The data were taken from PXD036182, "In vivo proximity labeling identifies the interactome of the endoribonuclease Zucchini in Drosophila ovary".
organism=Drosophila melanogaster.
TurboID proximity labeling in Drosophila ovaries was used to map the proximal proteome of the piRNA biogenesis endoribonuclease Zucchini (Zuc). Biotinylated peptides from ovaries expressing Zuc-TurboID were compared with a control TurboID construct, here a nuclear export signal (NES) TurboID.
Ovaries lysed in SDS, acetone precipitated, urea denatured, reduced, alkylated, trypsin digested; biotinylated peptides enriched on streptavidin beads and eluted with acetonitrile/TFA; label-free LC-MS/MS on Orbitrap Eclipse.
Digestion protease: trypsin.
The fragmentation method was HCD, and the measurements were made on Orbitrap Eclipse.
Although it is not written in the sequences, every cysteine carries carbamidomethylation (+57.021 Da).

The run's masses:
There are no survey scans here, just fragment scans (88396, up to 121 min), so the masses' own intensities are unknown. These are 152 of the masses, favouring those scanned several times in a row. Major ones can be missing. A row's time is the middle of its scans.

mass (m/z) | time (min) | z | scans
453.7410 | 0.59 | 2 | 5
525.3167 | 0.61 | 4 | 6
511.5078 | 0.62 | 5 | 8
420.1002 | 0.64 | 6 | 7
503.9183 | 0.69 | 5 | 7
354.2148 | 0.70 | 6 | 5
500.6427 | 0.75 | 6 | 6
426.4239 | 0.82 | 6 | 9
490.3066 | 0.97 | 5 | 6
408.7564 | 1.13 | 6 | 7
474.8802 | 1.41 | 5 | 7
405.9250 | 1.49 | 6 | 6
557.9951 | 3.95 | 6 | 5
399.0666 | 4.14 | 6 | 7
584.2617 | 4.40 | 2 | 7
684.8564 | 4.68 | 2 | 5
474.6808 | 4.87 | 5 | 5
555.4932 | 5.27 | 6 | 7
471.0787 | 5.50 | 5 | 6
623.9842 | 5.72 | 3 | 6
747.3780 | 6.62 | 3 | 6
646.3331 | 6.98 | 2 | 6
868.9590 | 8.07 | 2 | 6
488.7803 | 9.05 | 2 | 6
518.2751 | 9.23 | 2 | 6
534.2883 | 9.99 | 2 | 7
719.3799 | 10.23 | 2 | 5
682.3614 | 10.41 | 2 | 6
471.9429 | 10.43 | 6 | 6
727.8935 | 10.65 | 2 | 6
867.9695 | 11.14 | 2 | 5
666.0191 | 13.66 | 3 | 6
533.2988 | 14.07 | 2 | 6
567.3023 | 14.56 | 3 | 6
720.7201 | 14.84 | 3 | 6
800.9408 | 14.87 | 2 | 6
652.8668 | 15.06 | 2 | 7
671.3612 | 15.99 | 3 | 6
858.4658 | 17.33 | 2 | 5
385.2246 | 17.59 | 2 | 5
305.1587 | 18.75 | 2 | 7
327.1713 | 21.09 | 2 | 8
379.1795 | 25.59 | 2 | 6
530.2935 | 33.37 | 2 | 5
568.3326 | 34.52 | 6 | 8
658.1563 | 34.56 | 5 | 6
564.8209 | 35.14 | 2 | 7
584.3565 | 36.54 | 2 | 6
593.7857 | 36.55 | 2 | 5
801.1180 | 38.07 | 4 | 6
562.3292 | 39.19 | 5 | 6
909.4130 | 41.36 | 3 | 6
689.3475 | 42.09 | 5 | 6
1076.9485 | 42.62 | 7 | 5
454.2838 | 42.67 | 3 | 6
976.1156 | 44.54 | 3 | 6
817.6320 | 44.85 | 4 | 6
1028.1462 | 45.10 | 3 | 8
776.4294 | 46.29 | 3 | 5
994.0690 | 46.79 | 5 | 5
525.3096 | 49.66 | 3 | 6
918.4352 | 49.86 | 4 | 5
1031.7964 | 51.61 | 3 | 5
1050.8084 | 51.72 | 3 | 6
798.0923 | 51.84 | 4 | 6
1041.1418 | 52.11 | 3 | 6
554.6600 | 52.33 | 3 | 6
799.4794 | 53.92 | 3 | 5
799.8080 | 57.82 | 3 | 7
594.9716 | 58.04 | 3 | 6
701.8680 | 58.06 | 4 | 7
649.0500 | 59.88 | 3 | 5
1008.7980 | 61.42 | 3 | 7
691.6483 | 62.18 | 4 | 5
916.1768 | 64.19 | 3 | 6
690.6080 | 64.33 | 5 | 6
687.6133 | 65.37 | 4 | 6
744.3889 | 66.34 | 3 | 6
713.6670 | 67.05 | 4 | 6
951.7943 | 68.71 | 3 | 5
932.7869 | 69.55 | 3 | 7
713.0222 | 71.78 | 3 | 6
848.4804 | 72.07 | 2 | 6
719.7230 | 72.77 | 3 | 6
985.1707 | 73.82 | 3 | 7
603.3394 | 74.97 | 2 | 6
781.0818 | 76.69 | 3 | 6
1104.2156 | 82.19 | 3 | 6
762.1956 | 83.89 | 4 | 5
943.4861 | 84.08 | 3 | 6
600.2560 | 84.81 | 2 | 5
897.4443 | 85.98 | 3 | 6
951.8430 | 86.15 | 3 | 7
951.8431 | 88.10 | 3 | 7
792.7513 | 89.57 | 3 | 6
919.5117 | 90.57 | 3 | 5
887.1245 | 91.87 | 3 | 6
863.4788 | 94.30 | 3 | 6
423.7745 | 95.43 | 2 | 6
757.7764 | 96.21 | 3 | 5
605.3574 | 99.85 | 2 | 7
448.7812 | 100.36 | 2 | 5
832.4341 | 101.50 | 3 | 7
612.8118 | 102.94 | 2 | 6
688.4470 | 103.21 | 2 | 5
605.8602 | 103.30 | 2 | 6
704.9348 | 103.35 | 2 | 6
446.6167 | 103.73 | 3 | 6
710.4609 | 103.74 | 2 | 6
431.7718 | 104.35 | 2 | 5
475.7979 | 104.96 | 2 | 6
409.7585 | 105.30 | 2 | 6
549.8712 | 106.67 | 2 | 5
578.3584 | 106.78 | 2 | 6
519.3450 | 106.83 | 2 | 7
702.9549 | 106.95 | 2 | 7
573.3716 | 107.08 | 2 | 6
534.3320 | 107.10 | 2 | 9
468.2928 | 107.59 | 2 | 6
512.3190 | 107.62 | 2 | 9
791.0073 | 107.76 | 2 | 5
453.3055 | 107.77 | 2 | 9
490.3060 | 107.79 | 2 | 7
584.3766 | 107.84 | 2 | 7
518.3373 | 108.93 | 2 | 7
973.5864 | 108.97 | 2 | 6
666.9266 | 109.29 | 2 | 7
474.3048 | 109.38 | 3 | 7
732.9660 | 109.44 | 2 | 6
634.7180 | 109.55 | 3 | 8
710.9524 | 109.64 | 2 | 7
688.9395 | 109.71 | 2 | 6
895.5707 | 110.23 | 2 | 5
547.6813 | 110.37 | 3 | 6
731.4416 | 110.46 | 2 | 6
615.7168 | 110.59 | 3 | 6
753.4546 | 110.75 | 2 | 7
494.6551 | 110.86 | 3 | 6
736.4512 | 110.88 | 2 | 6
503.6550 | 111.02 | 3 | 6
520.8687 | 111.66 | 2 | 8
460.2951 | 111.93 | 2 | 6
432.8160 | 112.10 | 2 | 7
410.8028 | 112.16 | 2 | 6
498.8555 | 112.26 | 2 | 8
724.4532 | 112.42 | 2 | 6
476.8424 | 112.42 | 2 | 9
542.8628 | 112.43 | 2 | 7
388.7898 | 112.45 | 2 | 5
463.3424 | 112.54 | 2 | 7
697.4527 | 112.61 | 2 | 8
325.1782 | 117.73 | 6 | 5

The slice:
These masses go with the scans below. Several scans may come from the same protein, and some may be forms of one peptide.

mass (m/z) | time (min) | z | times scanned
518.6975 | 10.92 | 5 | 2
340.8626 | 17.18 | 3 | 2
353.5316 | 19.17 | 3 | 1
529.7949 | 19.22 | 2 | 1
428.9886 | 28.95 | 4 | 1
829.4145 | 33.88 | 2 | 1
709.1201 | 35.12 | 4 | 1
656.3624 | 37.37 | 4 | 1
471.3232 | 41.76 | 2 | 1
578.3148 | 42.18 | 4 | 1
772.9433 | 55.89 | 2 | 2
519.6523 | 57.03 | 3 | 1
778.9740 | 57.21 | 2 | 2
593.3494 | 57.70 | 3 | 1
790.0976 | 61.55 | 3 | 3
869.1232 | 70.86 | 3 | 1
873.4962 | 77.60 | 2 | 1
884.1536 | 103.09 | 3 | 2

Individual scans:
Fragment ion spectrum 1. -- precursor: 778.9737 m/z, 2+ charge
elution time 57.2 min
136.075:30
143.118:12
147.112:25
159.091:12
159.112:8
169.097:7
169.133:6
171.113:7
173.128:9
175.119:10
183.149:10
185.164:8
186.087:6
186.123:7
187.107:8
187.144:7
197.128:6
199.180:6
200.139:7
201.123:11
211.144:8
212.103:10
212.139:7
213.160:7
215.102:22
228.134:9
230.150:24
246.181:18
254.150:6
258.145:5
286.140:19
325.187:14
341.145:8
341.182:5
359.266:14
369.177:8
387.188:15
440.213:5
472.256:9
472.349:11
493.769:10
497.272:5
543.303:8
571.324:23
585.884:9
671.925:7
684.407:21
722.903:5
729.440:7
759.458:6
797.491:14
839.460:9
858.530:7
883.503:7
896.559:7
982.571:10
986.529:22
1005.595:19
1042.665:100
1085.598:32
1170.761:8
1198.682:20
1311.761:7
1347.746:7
ID: VDATKPNLFVILVK, confident
Fragment matches: 147.112 (y1+), 246.181 (y2+), 359.266 (y3+), 472.349 (y4+), 1042.665 (y9+), 1170.761 (y10+), 585.884 (y10++), 671.925 (y12++), 729.440 (y13++), 215.102 (b2+), 286.140 (b3+), 387.188 (b4+), 839.460 (b8+), 986.529 (b9+), 493.769 (b9++), 1085.598 (b10+), 543.303 (b10++), 1198.682 (b11+), 1311.761 (b12+), 369.177 (b4-H2O+), 497.272 (b5-H2O+), 187.107 (a2+), 258.145 (a3+), 185.164 (int(VI-CO)), 200.139 (int(NL-CO)), 212.103 (int(PN)), 212.139 (int(TK-H2O)), 213.160 (int(VI)), 228.134 (int(NL)), 230.150 (int(TK)), 325.187 (int(PNL)), 472.256 (int(PNLF)), 571.324 (int(PNLFV)), 684.407 (int(PNLFVI))

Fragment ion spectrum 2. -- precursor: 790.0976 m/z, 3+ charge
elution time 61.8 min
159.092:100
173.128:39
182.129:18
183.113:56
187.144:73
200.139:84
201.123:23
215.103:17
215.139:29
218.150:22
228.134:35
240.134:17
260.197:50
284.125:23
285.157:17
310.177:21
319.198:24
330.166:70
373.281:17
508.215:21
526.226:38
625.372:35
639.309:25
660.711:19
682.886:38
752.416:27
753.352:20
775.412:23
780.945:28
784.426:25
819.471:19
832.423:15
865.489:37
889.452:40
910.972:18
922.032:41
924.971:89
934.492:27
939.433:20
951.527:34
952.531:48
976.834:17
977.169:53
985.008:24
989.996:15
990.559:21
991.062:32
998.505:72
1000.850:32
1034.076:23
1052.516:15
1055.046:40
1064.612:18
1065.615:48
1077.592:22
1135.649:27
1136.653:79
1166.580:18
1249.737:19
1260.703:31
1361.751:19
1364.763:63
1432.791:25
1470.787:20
ID: none found

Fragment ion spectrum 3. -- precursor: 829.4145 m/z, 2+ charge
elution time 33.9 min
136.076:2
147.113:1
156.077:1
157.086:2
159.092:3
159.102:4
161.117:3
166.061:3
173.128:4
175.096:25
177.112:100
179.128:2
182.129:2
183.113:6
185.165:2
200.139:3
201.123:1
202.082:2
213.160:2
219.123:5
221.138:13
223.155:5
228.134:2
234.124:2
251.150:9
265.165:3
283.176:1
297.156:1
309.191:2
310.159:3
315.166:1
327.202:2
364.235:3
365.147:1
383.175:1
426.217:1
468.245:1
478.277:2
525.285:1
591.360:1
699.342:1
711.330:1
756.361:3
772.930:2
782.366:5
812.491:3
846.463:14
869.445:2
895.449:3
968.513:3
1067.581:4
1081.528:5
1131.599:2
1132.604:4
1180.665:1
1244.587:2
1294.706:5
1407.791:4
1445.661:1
ID: VLNSYWIAQDASYK, fairly confident
Fragment matches: 147.113 (y1+), 468.245 (y4+), 711.330 (y6+), 782.366 (y7+), 895.449 (y8+), 1081.528 (y9+), 1244.587 (y10+), 1445.661 (y12+), 213.160 (b2+), 327.202 (b3+), 383.175 (y7-NH3++), 309.191 (b3-H2O+), 185.165 (a2+), 136.076 (Imm-Y), 159.092 (Imm-W)

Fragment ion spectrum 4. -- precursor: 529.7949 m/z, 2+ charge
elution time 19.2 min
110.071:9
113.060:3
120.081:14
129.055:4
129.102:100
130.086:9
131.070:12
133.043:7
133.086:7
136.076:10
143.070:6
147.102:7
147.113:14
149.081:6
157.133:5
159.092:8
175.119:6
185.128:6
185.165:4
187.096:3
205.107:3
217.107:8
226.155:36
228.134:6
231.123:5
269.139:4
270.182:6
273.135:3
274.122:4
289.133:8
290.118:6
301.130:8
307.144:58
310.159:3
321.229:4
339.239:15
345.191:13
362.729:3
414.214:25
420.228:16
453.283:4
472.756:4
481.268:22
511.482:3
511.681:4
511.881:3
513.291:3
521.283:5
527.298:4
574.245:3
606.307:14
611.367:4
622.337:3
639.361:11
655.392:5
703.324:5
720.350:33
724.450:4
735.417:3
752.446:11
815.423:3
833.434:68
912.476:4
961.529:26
ID: PKINWICK, confident
Fragment matches: 147.113 (y1+), 307.144 (y2+), 420.228 (y3+), 606.307 (y4+), 720.350 (y5+), 833.434 (y6+), 961.529 (y7+), 481.268 (y7++), 226.155 (b2+), 339.239 (b3+), 453.283 (b4+), 639.361 (b5+), 752.446 (b6+), 912.476 (b7+), 129.102 (y1-H2O+), 130.086 (y1-NH3+), 289.133 (y2-H2O+), 290.118 (y2-NH3+), 703.324 (y5-NH3+), 472.756 (y7-NH3++), 321.229 (b3-H2O+), 622.337 (b5-NH3+), 735.417 (b6-NH3+), 611.367 (a5+), 724.450 (a6+), 521.283 (precursor-NH3++), 228.134 (int(IN)), 273.135 (int(NW-CO)), 274.122 (int(IC)), 301.130 (int(NW)), 414.214 (int(INW)), 527.298 (int(INWI)), 574.245 (int(NWIC)), 133.043 (Imm-C(cam)), 159.092 (Imm-W)

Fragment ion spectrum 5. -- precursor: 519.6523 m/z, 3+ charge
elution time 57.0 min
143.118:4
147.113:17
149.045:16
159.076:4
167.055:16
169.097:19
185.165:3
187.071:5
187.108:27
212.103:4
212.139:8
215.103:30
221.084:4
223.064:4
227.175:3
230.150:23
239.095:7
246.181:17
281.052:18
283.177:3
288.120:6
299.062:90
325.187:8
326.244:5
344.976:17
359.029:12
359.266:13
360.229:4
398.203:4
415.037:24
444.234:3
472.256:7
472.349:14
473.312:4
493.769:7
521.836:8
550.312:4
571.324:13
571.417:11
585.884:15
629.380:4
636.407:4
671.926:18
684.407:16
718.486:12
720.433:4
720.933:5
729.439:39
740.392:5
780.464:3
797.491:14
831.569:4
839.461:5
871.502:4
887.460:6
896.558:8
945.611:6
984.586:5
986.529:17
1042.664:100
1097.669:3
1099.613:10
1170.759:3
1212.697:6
The same neutral mass as scan 1, at another charge and at about the same time. Shared peaks include scan 1's y2+, y3+, y4+, y9+, y10+, y10++, y12++ and y13++.
ID: VDATKPNLFVILVK, confident
Fragment matches: 147.113 (y1+), 246.181 (y2+), 359.266 (y3+), 472.349 (y4+), 571.417 (y5+), 718.486 (y6+), 831.569 (y7+), 945.611 (y8+), 473.312 (y8++), 1042.664 (y9+), 521.836 (y9++), 1170.759 (y10+), 585.884 (y10++), 636.407 (y11++), 671.926 (y12++), 729.439 (y13++), 215.103 (b2+), 839.461 (b8+), 986.529 (b9+), 493.769 (b9++), 720.433 (y13-H2O++), 720.933 (y13-NH3++), 187.108 (a2+), 159.076 (int(DA-CO)), 187.071 (int(DA)), 212.103 (int(PN)), 212.139 (int(TK-H2O)), 227.175 (int(IL)), 230.150 (int(TK)), 288.120 (int(DAT)), 325.187 (int(PNL)), 326.244 (int(VIL)), 360.229 (int(LFV)), 472.256 (int(PNLF)), 571.324 (int(PNLFV)), 684.407 (int(PNLFVI))

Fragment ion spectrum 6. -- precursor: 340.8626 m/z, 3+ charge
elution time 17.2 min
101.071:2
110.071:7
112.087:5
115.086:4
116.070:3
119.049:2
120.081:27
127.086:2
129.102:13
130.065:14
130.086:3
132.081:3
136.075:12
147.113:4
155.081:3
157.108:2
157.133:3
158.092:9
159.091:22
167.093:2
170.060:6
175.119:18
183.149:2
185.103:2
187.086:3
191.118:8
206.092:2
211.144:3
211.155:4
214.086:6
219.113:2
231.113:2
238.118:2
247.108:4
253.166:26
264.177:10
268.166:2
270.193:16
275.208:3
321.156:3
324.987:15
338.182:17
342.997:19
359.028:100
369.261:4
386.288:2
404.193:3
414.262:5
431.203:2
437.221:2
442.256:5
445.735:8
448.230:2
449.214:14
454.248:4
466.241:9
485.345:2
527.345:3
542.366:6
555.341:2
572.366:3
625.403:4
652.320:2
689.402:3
ID: IRVWQYR, confident
Fragment matches: 175.119 (y1+), 338.182 (y2+), 466.241 (y3+), 652.320 (y4+), 454.248 (y6++), 270.193 (b2+), 369.261 (b3+), 555.341 (b4+), 157.108 (y1-H2O+), 158.092 (y1-NH3+), 321.156 (y2-NH3+), 448.230 (y3-H2O+), 449.214 (y3-NH3+), 445.735 (y6-NH3++), 253.166 (b2-NH3+), 127.086 (b2-NH3++), 527.345 (a4+), 442.256 (int(RVW)), 101.071 (Imm-Q), 112.087 (Imm-R-NH3), 136.075 (Imm-Y), 159.091 (Imm-W)

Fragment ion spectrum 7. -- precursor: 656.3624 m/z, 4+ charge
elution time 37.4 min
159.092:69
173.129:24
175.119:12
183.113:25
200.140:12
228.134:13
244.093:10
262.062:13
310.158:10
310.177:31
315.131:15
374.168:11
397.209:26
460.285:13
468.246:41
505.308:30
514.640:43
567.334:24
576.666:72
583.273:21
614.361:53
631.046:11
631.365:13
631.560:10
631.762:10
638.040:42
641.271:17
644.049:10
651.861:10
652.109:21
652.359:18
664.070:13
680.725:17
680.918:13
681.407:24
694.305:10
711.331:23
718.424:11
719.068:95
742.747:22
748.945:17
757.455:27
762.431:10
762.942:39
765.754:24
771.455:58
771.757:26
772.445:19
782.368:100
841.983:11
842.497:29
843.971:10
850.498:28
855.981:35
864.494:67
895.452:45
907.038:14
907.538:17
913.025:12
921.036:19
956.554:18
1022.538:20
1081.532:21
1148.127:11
Relative to scan 3, this peptide measures about 964.61 Da heavier. Shared peaks include scan 3's y4+, y6+, y7+, y8+ and y9+.
ID: VGRRLGGLRVLNSYWIAQDASYK, fairly confident
Fragment matches: 310.177 (y2+), 397.209 (y3+), 468.246 (y4+), 583.273 (y5+), 711.331 (y6+), 782.368 (y7+), 895.452 (y8+), 1081.532 (y9+), 460.285 (b13+++), 771.455 (b14++), 514.640 (b14+++), 864.494 (b15++), 576.666 (b15+++), 921.036 (b16++), 614.361 (b16+++), 956.554 (b17++), 638.040 (b17+++), 680.725 (b18+++), 719.068 (b19+++), 742.747 (b20+++), 771.757 (b21+++), 694.305 (y6-NH3+), 680.918 (b13-H2O++), 681.407 (b13-NH3++), 762.942 (b14-NH3++), 855.981 (b15-NH3++), 1148.127 (b21-H2O++), 651.861 (precursor-H2O++++), 652.109 (precursor-NH3++++), 200.140 (int(LN-CO)), 228.134 (int(LN)), 244.093 (int(QD)), 315.131 (int(AQD)), 159.092 (Imm-W), 652.359 (precursor-NH3++++ isotope)

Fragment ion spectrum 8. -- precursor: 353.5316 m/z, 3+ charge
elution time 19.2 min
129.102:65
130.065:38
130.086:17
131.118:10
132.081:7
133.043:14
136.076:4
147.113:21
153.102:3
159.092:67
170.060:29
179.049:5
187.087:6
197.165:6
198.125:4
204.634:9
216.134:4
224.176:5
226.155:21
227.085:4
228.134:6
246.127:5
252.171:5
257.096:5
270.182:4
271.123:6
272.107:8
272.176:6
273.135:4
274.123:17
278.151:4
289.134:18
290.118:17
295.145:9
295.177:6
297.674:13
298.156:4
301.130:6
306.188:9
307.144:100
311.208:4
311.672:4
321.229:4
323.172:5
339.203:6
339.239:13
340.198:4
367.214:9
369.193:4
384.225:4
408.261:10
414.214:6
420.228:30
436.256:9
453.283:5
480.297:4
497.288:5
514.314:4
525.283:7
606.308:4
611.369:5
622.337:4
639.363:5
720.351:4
Same neutral mass as scan 4, in a different charge state and at about the same time. The peaks in common include scan 4's b3+, b4+, b5+, y1+, y2+, y3+, y4+ and y5+.
ID: PKINWICK, confident
Fragment matches: 147.113 (y1+), 307.144 (y2+), 420.228 (y3+), 606.308 (y4+), 720.351 (y5+), 226.155 (b2+), 339.239 (b3+), 453.283 (b4+), 639.363 (b5+), 129.102 (y1-H2O+), 130.086 (y1-NH3+), 289.134 (y2-H2O+), 290.118 (y2-NH3+), 295.145 (y4-NH3++), 321.229 (b3-H2O+), 436.256 (b4-NH3+), 622.337 (b5-NH3+), 311.672 (b5-NH3++), 611.369 (a5+), 228.134 (int(IN)), 246.127 (int(IC-CO)), 273.135 (int(NW-CO)), 274.123 (int(IC)), 301.130 (int(NW)), 414.214 (int(INW)), 133.043 (Imm-C(cam)), 159.092 (Imm-W)

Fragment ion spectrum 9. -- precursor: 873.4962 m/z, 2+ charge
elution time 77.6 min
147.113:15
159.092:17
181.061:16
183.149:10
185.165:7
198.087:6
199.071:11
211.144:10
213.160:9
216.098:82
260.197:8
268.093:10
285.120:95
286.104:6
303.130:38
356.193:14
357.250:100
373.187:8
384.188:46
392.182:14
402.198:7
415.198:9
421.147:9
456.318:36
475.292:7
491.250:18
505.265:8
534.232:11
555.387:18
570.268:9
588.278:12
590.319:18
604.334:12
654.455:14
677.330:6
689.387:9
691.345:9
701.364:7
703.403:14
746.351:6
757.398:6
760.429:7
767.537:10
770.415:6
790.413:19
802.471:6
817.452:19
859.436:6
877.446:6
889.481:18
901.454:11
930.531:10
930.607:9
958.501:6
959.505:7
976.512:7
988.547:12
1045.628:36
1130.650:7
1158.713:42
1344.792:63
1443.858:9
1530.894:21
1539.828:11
ID: SQSVWLDYLVVVPLK, confident
Fragment matches: 147.113 (y1+), 260.197 (y2+), 357.250 (y3+), 456.318 (y4+), 555.387 (y5+), 654.455 (y6+), 767.537 (y7+), 930.607 (y8+), 1045.628 (y9+), 1158.713 (y10+), 1344.792 (y11+), 1443.858 (y12+), 1530.894 (y13+), 216.098 (b2+), 303.130 (b3+), 402.198 (b4+), 588.278 (b5+), 701.364 (b6+), 198.087 (b2-H2O+), 199.071 (b2-NH3+), 285.120 (b3-H2O+), 286.104 (b3-NH3+), 384.188 (b4-H2O+), 570.268 (b5-H2O+), 183.149 (int(PL-CO)), 185.165 (int(LV-CO)), 211.144 (int(PL)), 213.160 (int(LV)), 373.187 (int(SVW)), 392.182 (int(LDY)), 415.198 (int(WLD)), 475.292 (int(YLVV)), 491.250 (int(DYLV)), 505.265 (int(LDYL)), 159.092 (Imm-W)

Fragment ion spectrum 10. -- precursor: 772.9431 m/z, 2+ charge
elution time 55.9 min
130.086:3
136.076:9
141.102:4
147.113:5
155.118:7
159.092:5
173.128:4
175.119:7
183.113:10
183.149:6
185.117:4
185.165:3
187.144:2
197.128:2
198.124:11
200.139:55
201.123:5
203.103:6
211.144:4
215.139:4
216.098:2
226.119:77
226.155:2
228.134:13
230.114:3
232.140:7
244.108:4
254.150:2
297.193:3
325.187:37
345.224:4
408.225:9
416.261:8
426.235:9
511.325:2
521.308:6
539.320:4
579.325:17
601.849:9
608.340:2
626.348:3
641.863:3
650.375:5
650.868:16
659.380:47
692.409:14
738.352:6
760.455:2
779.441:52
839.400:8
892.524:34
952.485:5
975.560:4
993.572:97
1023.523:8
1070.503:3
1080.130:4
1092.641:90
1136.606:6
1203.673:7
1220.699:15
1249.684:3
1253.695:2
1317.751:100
ID: NIPQVTLSLYALGR, confident
Fragment matches: 175.119 (y1+), 232.140 (y2+), 345.224 (y3+), 416.261 (y4+), 579.325 (y5+), 692.409 (y6+), 779.441 (y7+), 892.524 (y8+), 993.572 (y9+), 1092.641 (y10+), 1220.699 (y11+), 1317.751 (y12+), 659.380 (y12++), 228.134 (b2+), 325.187 (b3+), 975.560 (y9-H2O+), 1203.673 (y11-NH3+), 601.849 (y11-H2O++), 650.375 (y12-H2O++), 650.868 (y12-NH3++), 200.139 (a2+), 297.193 (a3+), 173.128 (int(VT-CO)), 183.113 (int(VT-H2O)), 183.149 (int(IP-CO)), 187.144 (int(TL-CO)), 197.128 (int(TL-H2O)), 198.124 (int(PQ-CO)), 201.123 (int(VT)), 211.144 (int(IP)), 215.139 (int(TL)), 226.119 (int(PQ)), 426.235 (int(PQVT)), 539.320 (int(PQVTL)), 626.348 (int(PQVTLS)), 136.076 (Imm-Y)

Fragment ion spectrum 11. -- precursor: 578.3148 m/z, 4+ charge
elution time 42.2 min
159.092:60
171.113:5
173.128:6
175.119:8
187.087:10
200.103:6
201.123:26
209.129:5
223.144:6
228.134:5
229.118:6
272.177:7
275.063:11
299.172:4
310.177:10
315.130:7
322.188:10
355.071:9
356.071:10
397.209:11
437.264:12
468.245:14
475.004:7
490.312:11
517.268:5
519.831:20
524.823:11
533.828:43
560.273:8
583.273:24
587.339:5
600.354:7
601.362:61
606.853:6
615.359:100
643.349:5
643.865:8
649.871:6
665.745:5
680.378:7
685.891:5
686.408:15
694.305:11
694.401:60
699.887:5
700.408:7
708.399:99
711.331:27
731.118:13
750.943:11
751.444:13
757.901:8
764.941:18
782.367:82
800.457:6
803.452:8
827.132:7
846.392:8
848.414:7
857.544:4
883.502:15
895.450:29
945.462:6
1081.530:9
Against scan 7, this peptide measures about 312.19 Da lighter. The peaks in common include scan 7's y2+, y3+, y4+, y5+, y6+, y7+, y8+ and y9+. Shifted by that mass, divided by the ion's charge: that scan's b14++ to 615.359 (b11++ here), b15++ to 708.399 (b12++ here), b16++ to 764.941 (b13++ here), b17++ to 800.457 (b14++ here).
ID: RLGGLRVLNSYWIAQDASYK, confident
Fragment matches: 310.177 (y2+), 397.209 (y3+), 468.245 (y4+), 583.273 (y5+), 711.331 (y6+), 782.367 (y7+), 895.450 (y8+), 1081.530 (y9+), 490.312 (b9++), 533.828 (b10++), 615.359 (b11++), 708.399 (b12++), 764.941 (b13++), 800.457 (b14++), 694.305 (y6-NH3+), 524.823 (b10-H2O++), 699.887 (b12-NH3++), 171.113 (int(LG)), 200.103 (int(AQ)), 228.134 (int(LN)), 315.130 (int(AQD)), 159.092 (Imm-W)

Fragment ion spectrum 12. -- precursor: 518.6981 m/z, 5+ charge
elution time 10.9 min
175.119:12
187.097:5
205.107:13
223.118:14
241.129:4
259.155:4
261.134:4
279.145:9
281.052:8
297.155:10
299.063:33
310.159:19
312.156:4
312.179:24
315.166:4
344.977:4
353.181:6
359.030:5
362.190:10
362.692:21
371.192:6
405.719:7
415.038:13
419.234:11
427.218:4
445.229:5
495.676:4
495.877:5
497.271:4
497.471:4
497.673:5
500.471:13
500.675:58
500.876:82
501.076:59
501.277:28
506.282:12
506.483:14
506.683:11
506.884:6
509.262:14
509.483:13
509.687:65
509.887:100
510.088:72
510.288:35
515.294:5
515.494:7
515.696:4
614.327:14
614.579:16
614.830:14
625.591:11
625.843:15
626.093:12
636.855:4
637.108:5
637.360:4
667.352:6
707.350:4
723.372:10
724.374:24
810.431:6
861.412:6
ID: no confident match

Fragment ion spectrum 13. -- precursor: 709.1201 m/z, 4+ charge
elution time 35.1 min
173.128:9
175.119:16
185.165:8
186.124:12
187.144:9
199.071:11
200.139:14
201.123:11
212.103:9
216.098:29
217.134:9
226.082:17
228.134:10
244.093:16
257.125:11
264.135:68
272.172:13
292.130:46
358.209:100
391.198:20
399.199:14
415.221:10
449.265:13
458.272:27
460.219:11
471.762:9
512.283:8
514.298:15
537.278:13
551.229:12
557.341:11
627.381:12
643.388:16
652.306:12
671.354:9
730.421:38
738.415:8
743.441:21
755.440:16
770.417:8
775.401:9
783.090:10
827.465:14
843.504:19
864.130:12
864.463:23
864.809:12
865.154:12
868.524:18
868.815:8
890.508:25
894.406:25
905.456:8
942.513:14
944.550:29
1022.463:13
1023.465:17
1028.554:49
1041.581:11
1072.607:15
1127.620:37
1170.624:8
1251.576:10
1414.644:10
ID: NEPFTNRVNIVESNFQTISGKPVSR, fairly confident
Fragment matches: 175.119 (y1+), 458.272 (y4+), 643.388 (y6+), 730.421 (y7+), 843.504 (y8+), 944.550 (y9+), 1072.607 (y10+), 358.209 (y10+++), 775.401 (y14++), 864.130 (y23+++), 244.093 (b2+), 226.082 (b2-H2O+), 216.098 (a2+), 460.219 (int(PFTN)), 864.463 (y23+++ isotope)
Probably mixed in: GAQAAIVVYDIQNQDSFQR, charge 3, m/z 708.35; its peaks: 257.125 (b3+), 399.199 (b5+), 512.283 (b6+), 537.278 (y4+), 652.306 (y5+), 894.406 (y7+), 1022.463 (y8+)

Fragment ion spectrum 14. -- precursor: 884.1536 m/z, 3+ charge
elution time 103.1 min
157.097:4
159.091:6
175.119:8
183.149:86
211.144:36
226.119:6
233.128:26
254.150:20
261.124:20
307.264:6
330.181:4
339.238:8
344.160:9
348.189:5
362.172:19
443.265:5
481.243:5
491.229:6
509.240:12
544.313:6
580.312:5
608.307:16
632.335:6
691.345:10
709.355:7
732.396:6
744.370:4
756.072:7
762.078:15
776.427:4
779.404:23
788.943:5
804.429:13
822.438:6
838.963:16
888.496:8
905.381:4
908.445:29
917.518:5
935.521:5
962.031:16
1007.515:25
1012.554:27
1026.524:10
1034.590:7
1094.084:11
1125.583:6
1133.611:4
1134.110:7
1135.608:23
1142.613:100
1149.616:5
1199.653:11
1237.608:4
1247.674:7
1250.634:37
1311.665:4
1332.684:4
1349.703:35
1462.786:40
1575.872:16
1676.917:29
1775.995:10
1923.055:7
ID: GVPLPYTFVTLLVDKVEFTNLER, confident
Fragment matches: 175.119 (y1+), 632.335 (y5+), 779.404 (y6+), 908.445 (y7+), 1007.515 (y8+), 1135.608 (y9+), 1250.634 (y10+), 1349.703 (y11+), 1462.786 (y12+), 1575.872 (y13+), 1676.917 (y14+), 838.963 (y14++), 1775.995 (y15+), 888.496 (y15++), 1923.055 (y16+), 962.031 (y16++), 1012.554 (y17++), 1094.084 (y18++), 1142.613 (y19++), 1247.674 (y21++), 157.097 (b2+), 254.150 (b3+), 1332.684 (y11-NH3+), 1133.611 (y19-H2O++), 1134.110 (y19-NH3++), 183.149 (int(PL-CO)), 211.144 (int(PL)), 233.128 (int(PY-CO)), 261.124 (int(PY)), 330.181 (int(TFV-H2O)), 344.160 (int(PYT-H2O)), 348.189 (int(TFV)), 362.172 (int(PYT)), 509.240 (int(PYTF)), 608.307 (int(PYTFV)), 709.355 (int(PYTFVT))

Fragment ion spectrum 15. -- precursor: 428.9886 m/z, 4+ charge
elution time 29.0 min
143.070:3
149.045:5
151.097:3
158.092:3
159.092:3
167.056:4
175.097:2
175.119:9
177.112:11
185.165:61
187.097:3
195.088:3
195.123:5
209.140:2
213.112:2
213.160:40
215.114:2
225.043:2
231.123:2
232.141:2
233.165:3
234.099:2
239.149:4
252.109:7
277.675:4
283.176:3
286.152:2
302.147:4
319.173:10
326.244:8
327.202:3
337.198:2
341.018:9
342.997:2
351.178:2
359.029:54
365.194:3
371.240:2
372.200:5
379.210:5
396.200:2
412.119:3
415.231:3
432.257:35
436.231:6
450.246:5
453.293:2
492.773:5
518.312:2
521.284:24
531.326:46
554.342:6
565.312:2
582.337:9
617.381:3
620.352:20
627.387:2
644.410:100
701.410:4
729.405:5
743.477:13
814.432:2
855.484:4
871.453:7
ID: TNRPLFLGGHVAFQR, confident
Fragment matches: 175.119 (y1+), 450.246 (y3+), 521.284 (y4+), 620.352 (y5+), 379.210 (y6++), 814.432 (y7+), 871.453 (y8+), 436.231 (y8++), 492.773 (y9++), 372.200 (b3+), 582.337 (b5+), 729.405 (b6+), 158.092 (y1-NH3+), 286.152 (y2-NH3+), 565.312 (b5-NH3+), 554.342 (a5+), 701.410 (a6+)
Probably mixed in: IVIVLSGR, charge 2, m/z 428.78; its peaks: 213.160 (b2+), 232.141 (y2+), 319.173 (y3+), 326.244 (b3+), 432.257 (y4+), 531.326 (y5+), 644.410 (y6+), 743.477 (y7+)

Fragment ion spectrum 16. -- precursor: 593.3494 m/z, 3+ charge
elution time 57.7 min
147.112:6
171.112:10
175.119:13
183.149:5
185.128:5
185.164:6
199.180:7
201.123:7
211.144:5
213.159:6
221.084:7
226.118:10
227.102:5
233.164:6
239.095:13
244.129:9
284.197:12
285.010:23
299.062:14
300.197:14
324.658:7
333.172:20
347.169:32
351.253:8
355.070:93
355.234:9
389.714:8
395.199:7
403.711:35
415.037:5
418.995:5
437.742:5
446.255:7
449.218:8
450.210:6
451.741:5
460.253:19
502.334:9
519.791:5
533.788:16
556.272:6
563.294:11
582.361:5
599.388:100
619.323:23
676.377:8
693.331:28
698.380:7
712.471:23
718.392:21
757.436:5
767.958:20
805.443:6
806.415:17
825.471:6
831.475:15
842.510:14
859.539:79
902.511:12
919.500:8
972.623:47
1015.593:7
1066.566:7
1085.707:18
ID: KDPNTHLIFLPTLLR, confident
Fragment matches: 175.119 (y1+), 502.334 (y4+), 599.388 (y5+), 300.197 (y5++), 712.471 (y6+), 859.539 (y7+), 972.623 (y8+), 1085.707 (y9+), 767.958 (y13++), 825.471 (y14++), 244.129 (b2+), 556.272 (b5+), 693.331 (b6+), 347.169 (b6++), 806.415 (b7+), 403.711 (b7++), 919.500 (b8+), 460.253 (b8++), 1066.566 (b9+), 533.788 (b9++), 582.361 (y5-NH3+), 842.510 (y7-NH3+), 226.118 (b2-H2O+), 227.102 (b2-NH3+), 395.199 (b7-NH3++), 451.741 (b8-NH3++), 183.149 (int(LP-CO)), 211.144 (int(LP)), 450.210 (int(PNTH)), 563.294 (int(PNTHL)), 676.377 (int(PNTHLI))

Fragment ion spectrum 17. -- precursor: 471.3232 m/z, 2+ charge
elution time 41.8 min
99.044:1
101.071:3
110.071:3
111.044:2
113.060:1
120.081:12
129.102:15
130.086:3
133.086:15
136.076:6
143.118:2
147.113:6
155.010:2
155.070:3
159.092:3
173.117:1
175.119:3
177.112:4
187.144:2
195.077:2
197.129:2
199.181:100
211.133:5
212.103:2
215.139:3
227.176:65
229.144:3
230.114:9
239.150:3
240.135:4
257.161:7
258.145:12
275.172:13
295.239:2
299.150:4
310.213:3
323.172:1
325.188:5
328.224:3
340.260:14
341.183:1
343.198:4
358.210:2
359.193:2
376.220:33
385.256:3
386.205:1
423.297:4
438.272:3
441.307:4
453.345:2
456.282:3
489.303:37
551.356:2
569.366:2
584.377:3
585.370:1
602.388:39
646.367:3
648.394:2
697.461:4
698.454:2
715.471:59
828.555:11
ID: LLIILTQK, confident
Fragment matches: 147.113 (y1+), 275.172 (y2+), 376.220 (y3+), 489.303 (y4+), 602.388 (y5+), 715.471 (y6+), 828.555 (y7+), 227.176 (b2+), 340.260 (b3+), 453.345 (b4+), 129.102 (y1-H2O+), 130.086 (y1-NH3+), 257.161 (y2-H2O+), 258.145 (y2-NH3+), 358.210 (y3-H2O+), 359.193 (y3-NH3+), 584.377 (y5-H2O+), 697.461 (y6-H2O+), 199.181 (a2+), 187.144 (int(LT-CO)), 197.129 (int(LT-H2O)), 212.103 (int(TQ-H2O)), 215.139 (int(LT)), 230.114 (int(TQ)), 310.213 (int(ILT-H2O)), 325.188 (int(LTQ-H2O)), 328.224 (int(ILT)), 343.198 (int(LTQ)), 441.307 (int(IILT)), 456.282 (int(ILTQ)), 101.071 (Imm-Q)

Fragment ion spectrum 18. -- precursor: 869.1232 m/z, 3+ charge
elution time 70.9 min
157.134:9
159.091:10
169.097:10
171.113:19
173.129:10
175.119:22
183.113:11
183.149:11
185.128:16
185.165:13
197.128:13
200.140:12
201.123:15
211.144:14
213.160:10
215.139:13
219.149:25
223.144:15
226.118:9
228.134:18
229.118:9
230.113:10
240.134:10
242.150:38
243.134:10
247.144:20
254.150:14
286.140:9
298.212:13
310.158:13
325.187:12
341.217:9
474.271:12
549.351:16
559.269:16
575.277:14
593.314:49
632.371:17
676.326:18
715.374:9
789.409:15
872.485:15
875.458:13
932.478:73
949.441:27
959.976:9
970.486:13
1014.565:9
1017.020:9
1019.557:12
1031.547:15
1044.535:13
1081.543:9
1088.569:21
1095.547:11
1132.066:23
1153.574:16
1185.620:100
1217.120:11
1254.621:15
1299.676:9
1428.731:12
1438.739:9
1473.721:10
ID: FVINIAVDFISSNPGVGNEGSVITR, confident
Fragment matches: 175.119 (y1+), 632.371 (y6+), 875.458 (y8+), 932.478 (y9+), 1031.547 (y10+), 1088.569 (y11+), 1185.620 (y12+), 593.314 (y12++), 1473.721 (y15+), 247.144 (b2+), 474.271 (b4+), 872.485 (b8+), 1019.557 (b9+), 219.149 (a2+), 254.150 (int(PGV)), 286.140 (int(AVD)), 341.217 (int(INI))

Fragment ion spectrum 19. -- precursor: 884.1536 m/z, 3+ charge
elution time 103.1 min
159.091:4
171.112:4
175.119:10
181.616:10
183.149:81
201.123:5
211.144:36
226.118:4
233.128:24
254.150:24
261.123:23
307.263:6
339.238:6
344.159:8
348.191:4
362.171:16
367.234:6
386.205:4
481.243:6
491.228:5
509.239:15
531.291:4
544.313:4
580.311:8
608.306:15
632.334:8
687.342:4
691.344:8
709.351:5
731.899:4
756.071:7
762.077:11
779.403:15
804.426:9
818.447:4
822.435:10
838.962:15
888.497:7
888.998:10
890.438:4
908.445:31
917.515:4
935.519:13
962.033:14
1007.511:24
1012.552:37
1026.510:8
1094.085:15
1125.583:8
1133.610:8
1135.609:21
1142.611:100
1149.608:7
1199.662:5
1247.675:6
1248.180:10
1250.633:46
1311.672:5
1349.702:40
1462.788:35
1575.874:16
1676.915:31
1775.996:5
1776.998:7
Same precursor as scan 14 and at about the same time. Shared peaks include that scan's y14++, y15+, y15++, y16++, y17++, y18++, y19++ and y21++.
ID: GVPLPYTFVTLLVDKVEFTNLER, confident
Fragment matches: 175.119 (y1+), 531.291 (y4+), 632.334 (y5+), 779.403 (y6+), 908.445 (y7+), 1007.511 (y8+), 1135.609 (y9+), 1250.633 (y10+), 1349.702 (y11+), 1462.788 (y12+), 731.899 (y12++), 1575.874 (y13+), 1676.915 (y14+), 838.962 (y14++), 1775.996 (y15+), 888.497 (y15++), 962.033 (y16++), 1012.552 (y17++), 1094.085 (y18++), 1142.611 (y19++), 1247.675 (y21++), 254.150 (b3+), 367.234 (b4+), 890.438 (y7-H2O+), 1133.610 (y19-H2O++), 339.238 (a4+), 183.149 (int(PL-CO)), 201.123 (int(VT)), 211.144 (int(PL)), 233.128 (int(PY-CO)), 261.123 (int(PY)), 344.159 (int(PYT-H2O)), 348.191 (int(TFV)), 362.171 (int(PYT)), 509.239 (int(PYTF)), 608.306 (int(PYTFV)), 709.351 (int(PYTFVT)), 888.998 (y15++ isotope), 1248.180 (y21++ isotope), 1776.998 (y15+ isotope)

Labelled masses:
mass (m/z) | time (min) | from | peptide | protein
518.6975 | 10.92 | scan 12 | not assigned | -
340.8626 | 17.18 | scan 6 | IRVWQYR | RpL15
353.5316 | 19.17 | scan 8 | PKINWICK | RpL15
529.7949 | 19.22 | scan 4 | PKINWICK | RpL15
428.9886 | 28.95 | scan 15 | TNRPLFLGGHVAFQR | LanA
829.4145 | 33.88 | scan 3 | VLNSYWIAQDASYK | RpL15
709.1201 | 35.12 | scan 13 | NEPFTNRVNIVESNFQTISGKPVSR | LanA
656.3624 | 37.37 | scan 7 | VGRRLGGLRVLNSYWIAQDASYK | RpL15
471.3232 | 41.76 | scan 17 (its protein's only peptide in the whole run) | LLIILTQK | BI-1 (rests on one peptide)
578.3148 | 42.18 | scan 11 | RLGGLRVLNSYWIAQDASYK | RpL15
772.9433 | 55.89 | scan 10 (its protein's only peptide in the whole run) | NIPQVTLSLYALGR | GH21596p (Q9I7J0) (rests on one peptide)
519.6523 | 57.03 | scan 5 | VDATKPNLFVILVK | LanA
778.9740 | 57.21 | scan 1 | VDATKPNLFVILVK | LanA
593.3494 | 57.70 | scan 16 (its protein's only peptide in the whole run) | KDPNTHLIFLPTLLR | Thioredoxin domain-containing protein 17 (Q9VMQ9) (rests on one peptide)
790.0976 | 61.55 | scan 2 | not assigned | -
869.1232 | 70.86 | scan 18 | FVINIAVDFISSNPGVGNEGSVITR | LanA
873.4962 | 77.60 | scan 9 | SQSVWLDYLVVVPLK | LanA
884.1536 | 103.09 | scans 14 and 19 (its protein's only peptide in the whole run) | GVPLPYTFVTLLVDKVEFTNLER | GH08048p (Q9V9W4) (rests on one peptide)

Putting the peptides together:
- Scans 1, 5, 9, 13, 15 and 18: 5 peptides of Laminin subunit alpha (LanA, Q00174). These scans cover residues 1229-1242, 1306-1320, 1698-1722 and 3630-3669 of its 3712 residues.
- Scans 3, 4, 6, 7, 8 and 11: 5 peptides of Large ribosomal subunit protein eL15 (RpL15, O17445). These scans cover residues 25-31, 106-128 and 146-153 of its 204 residues.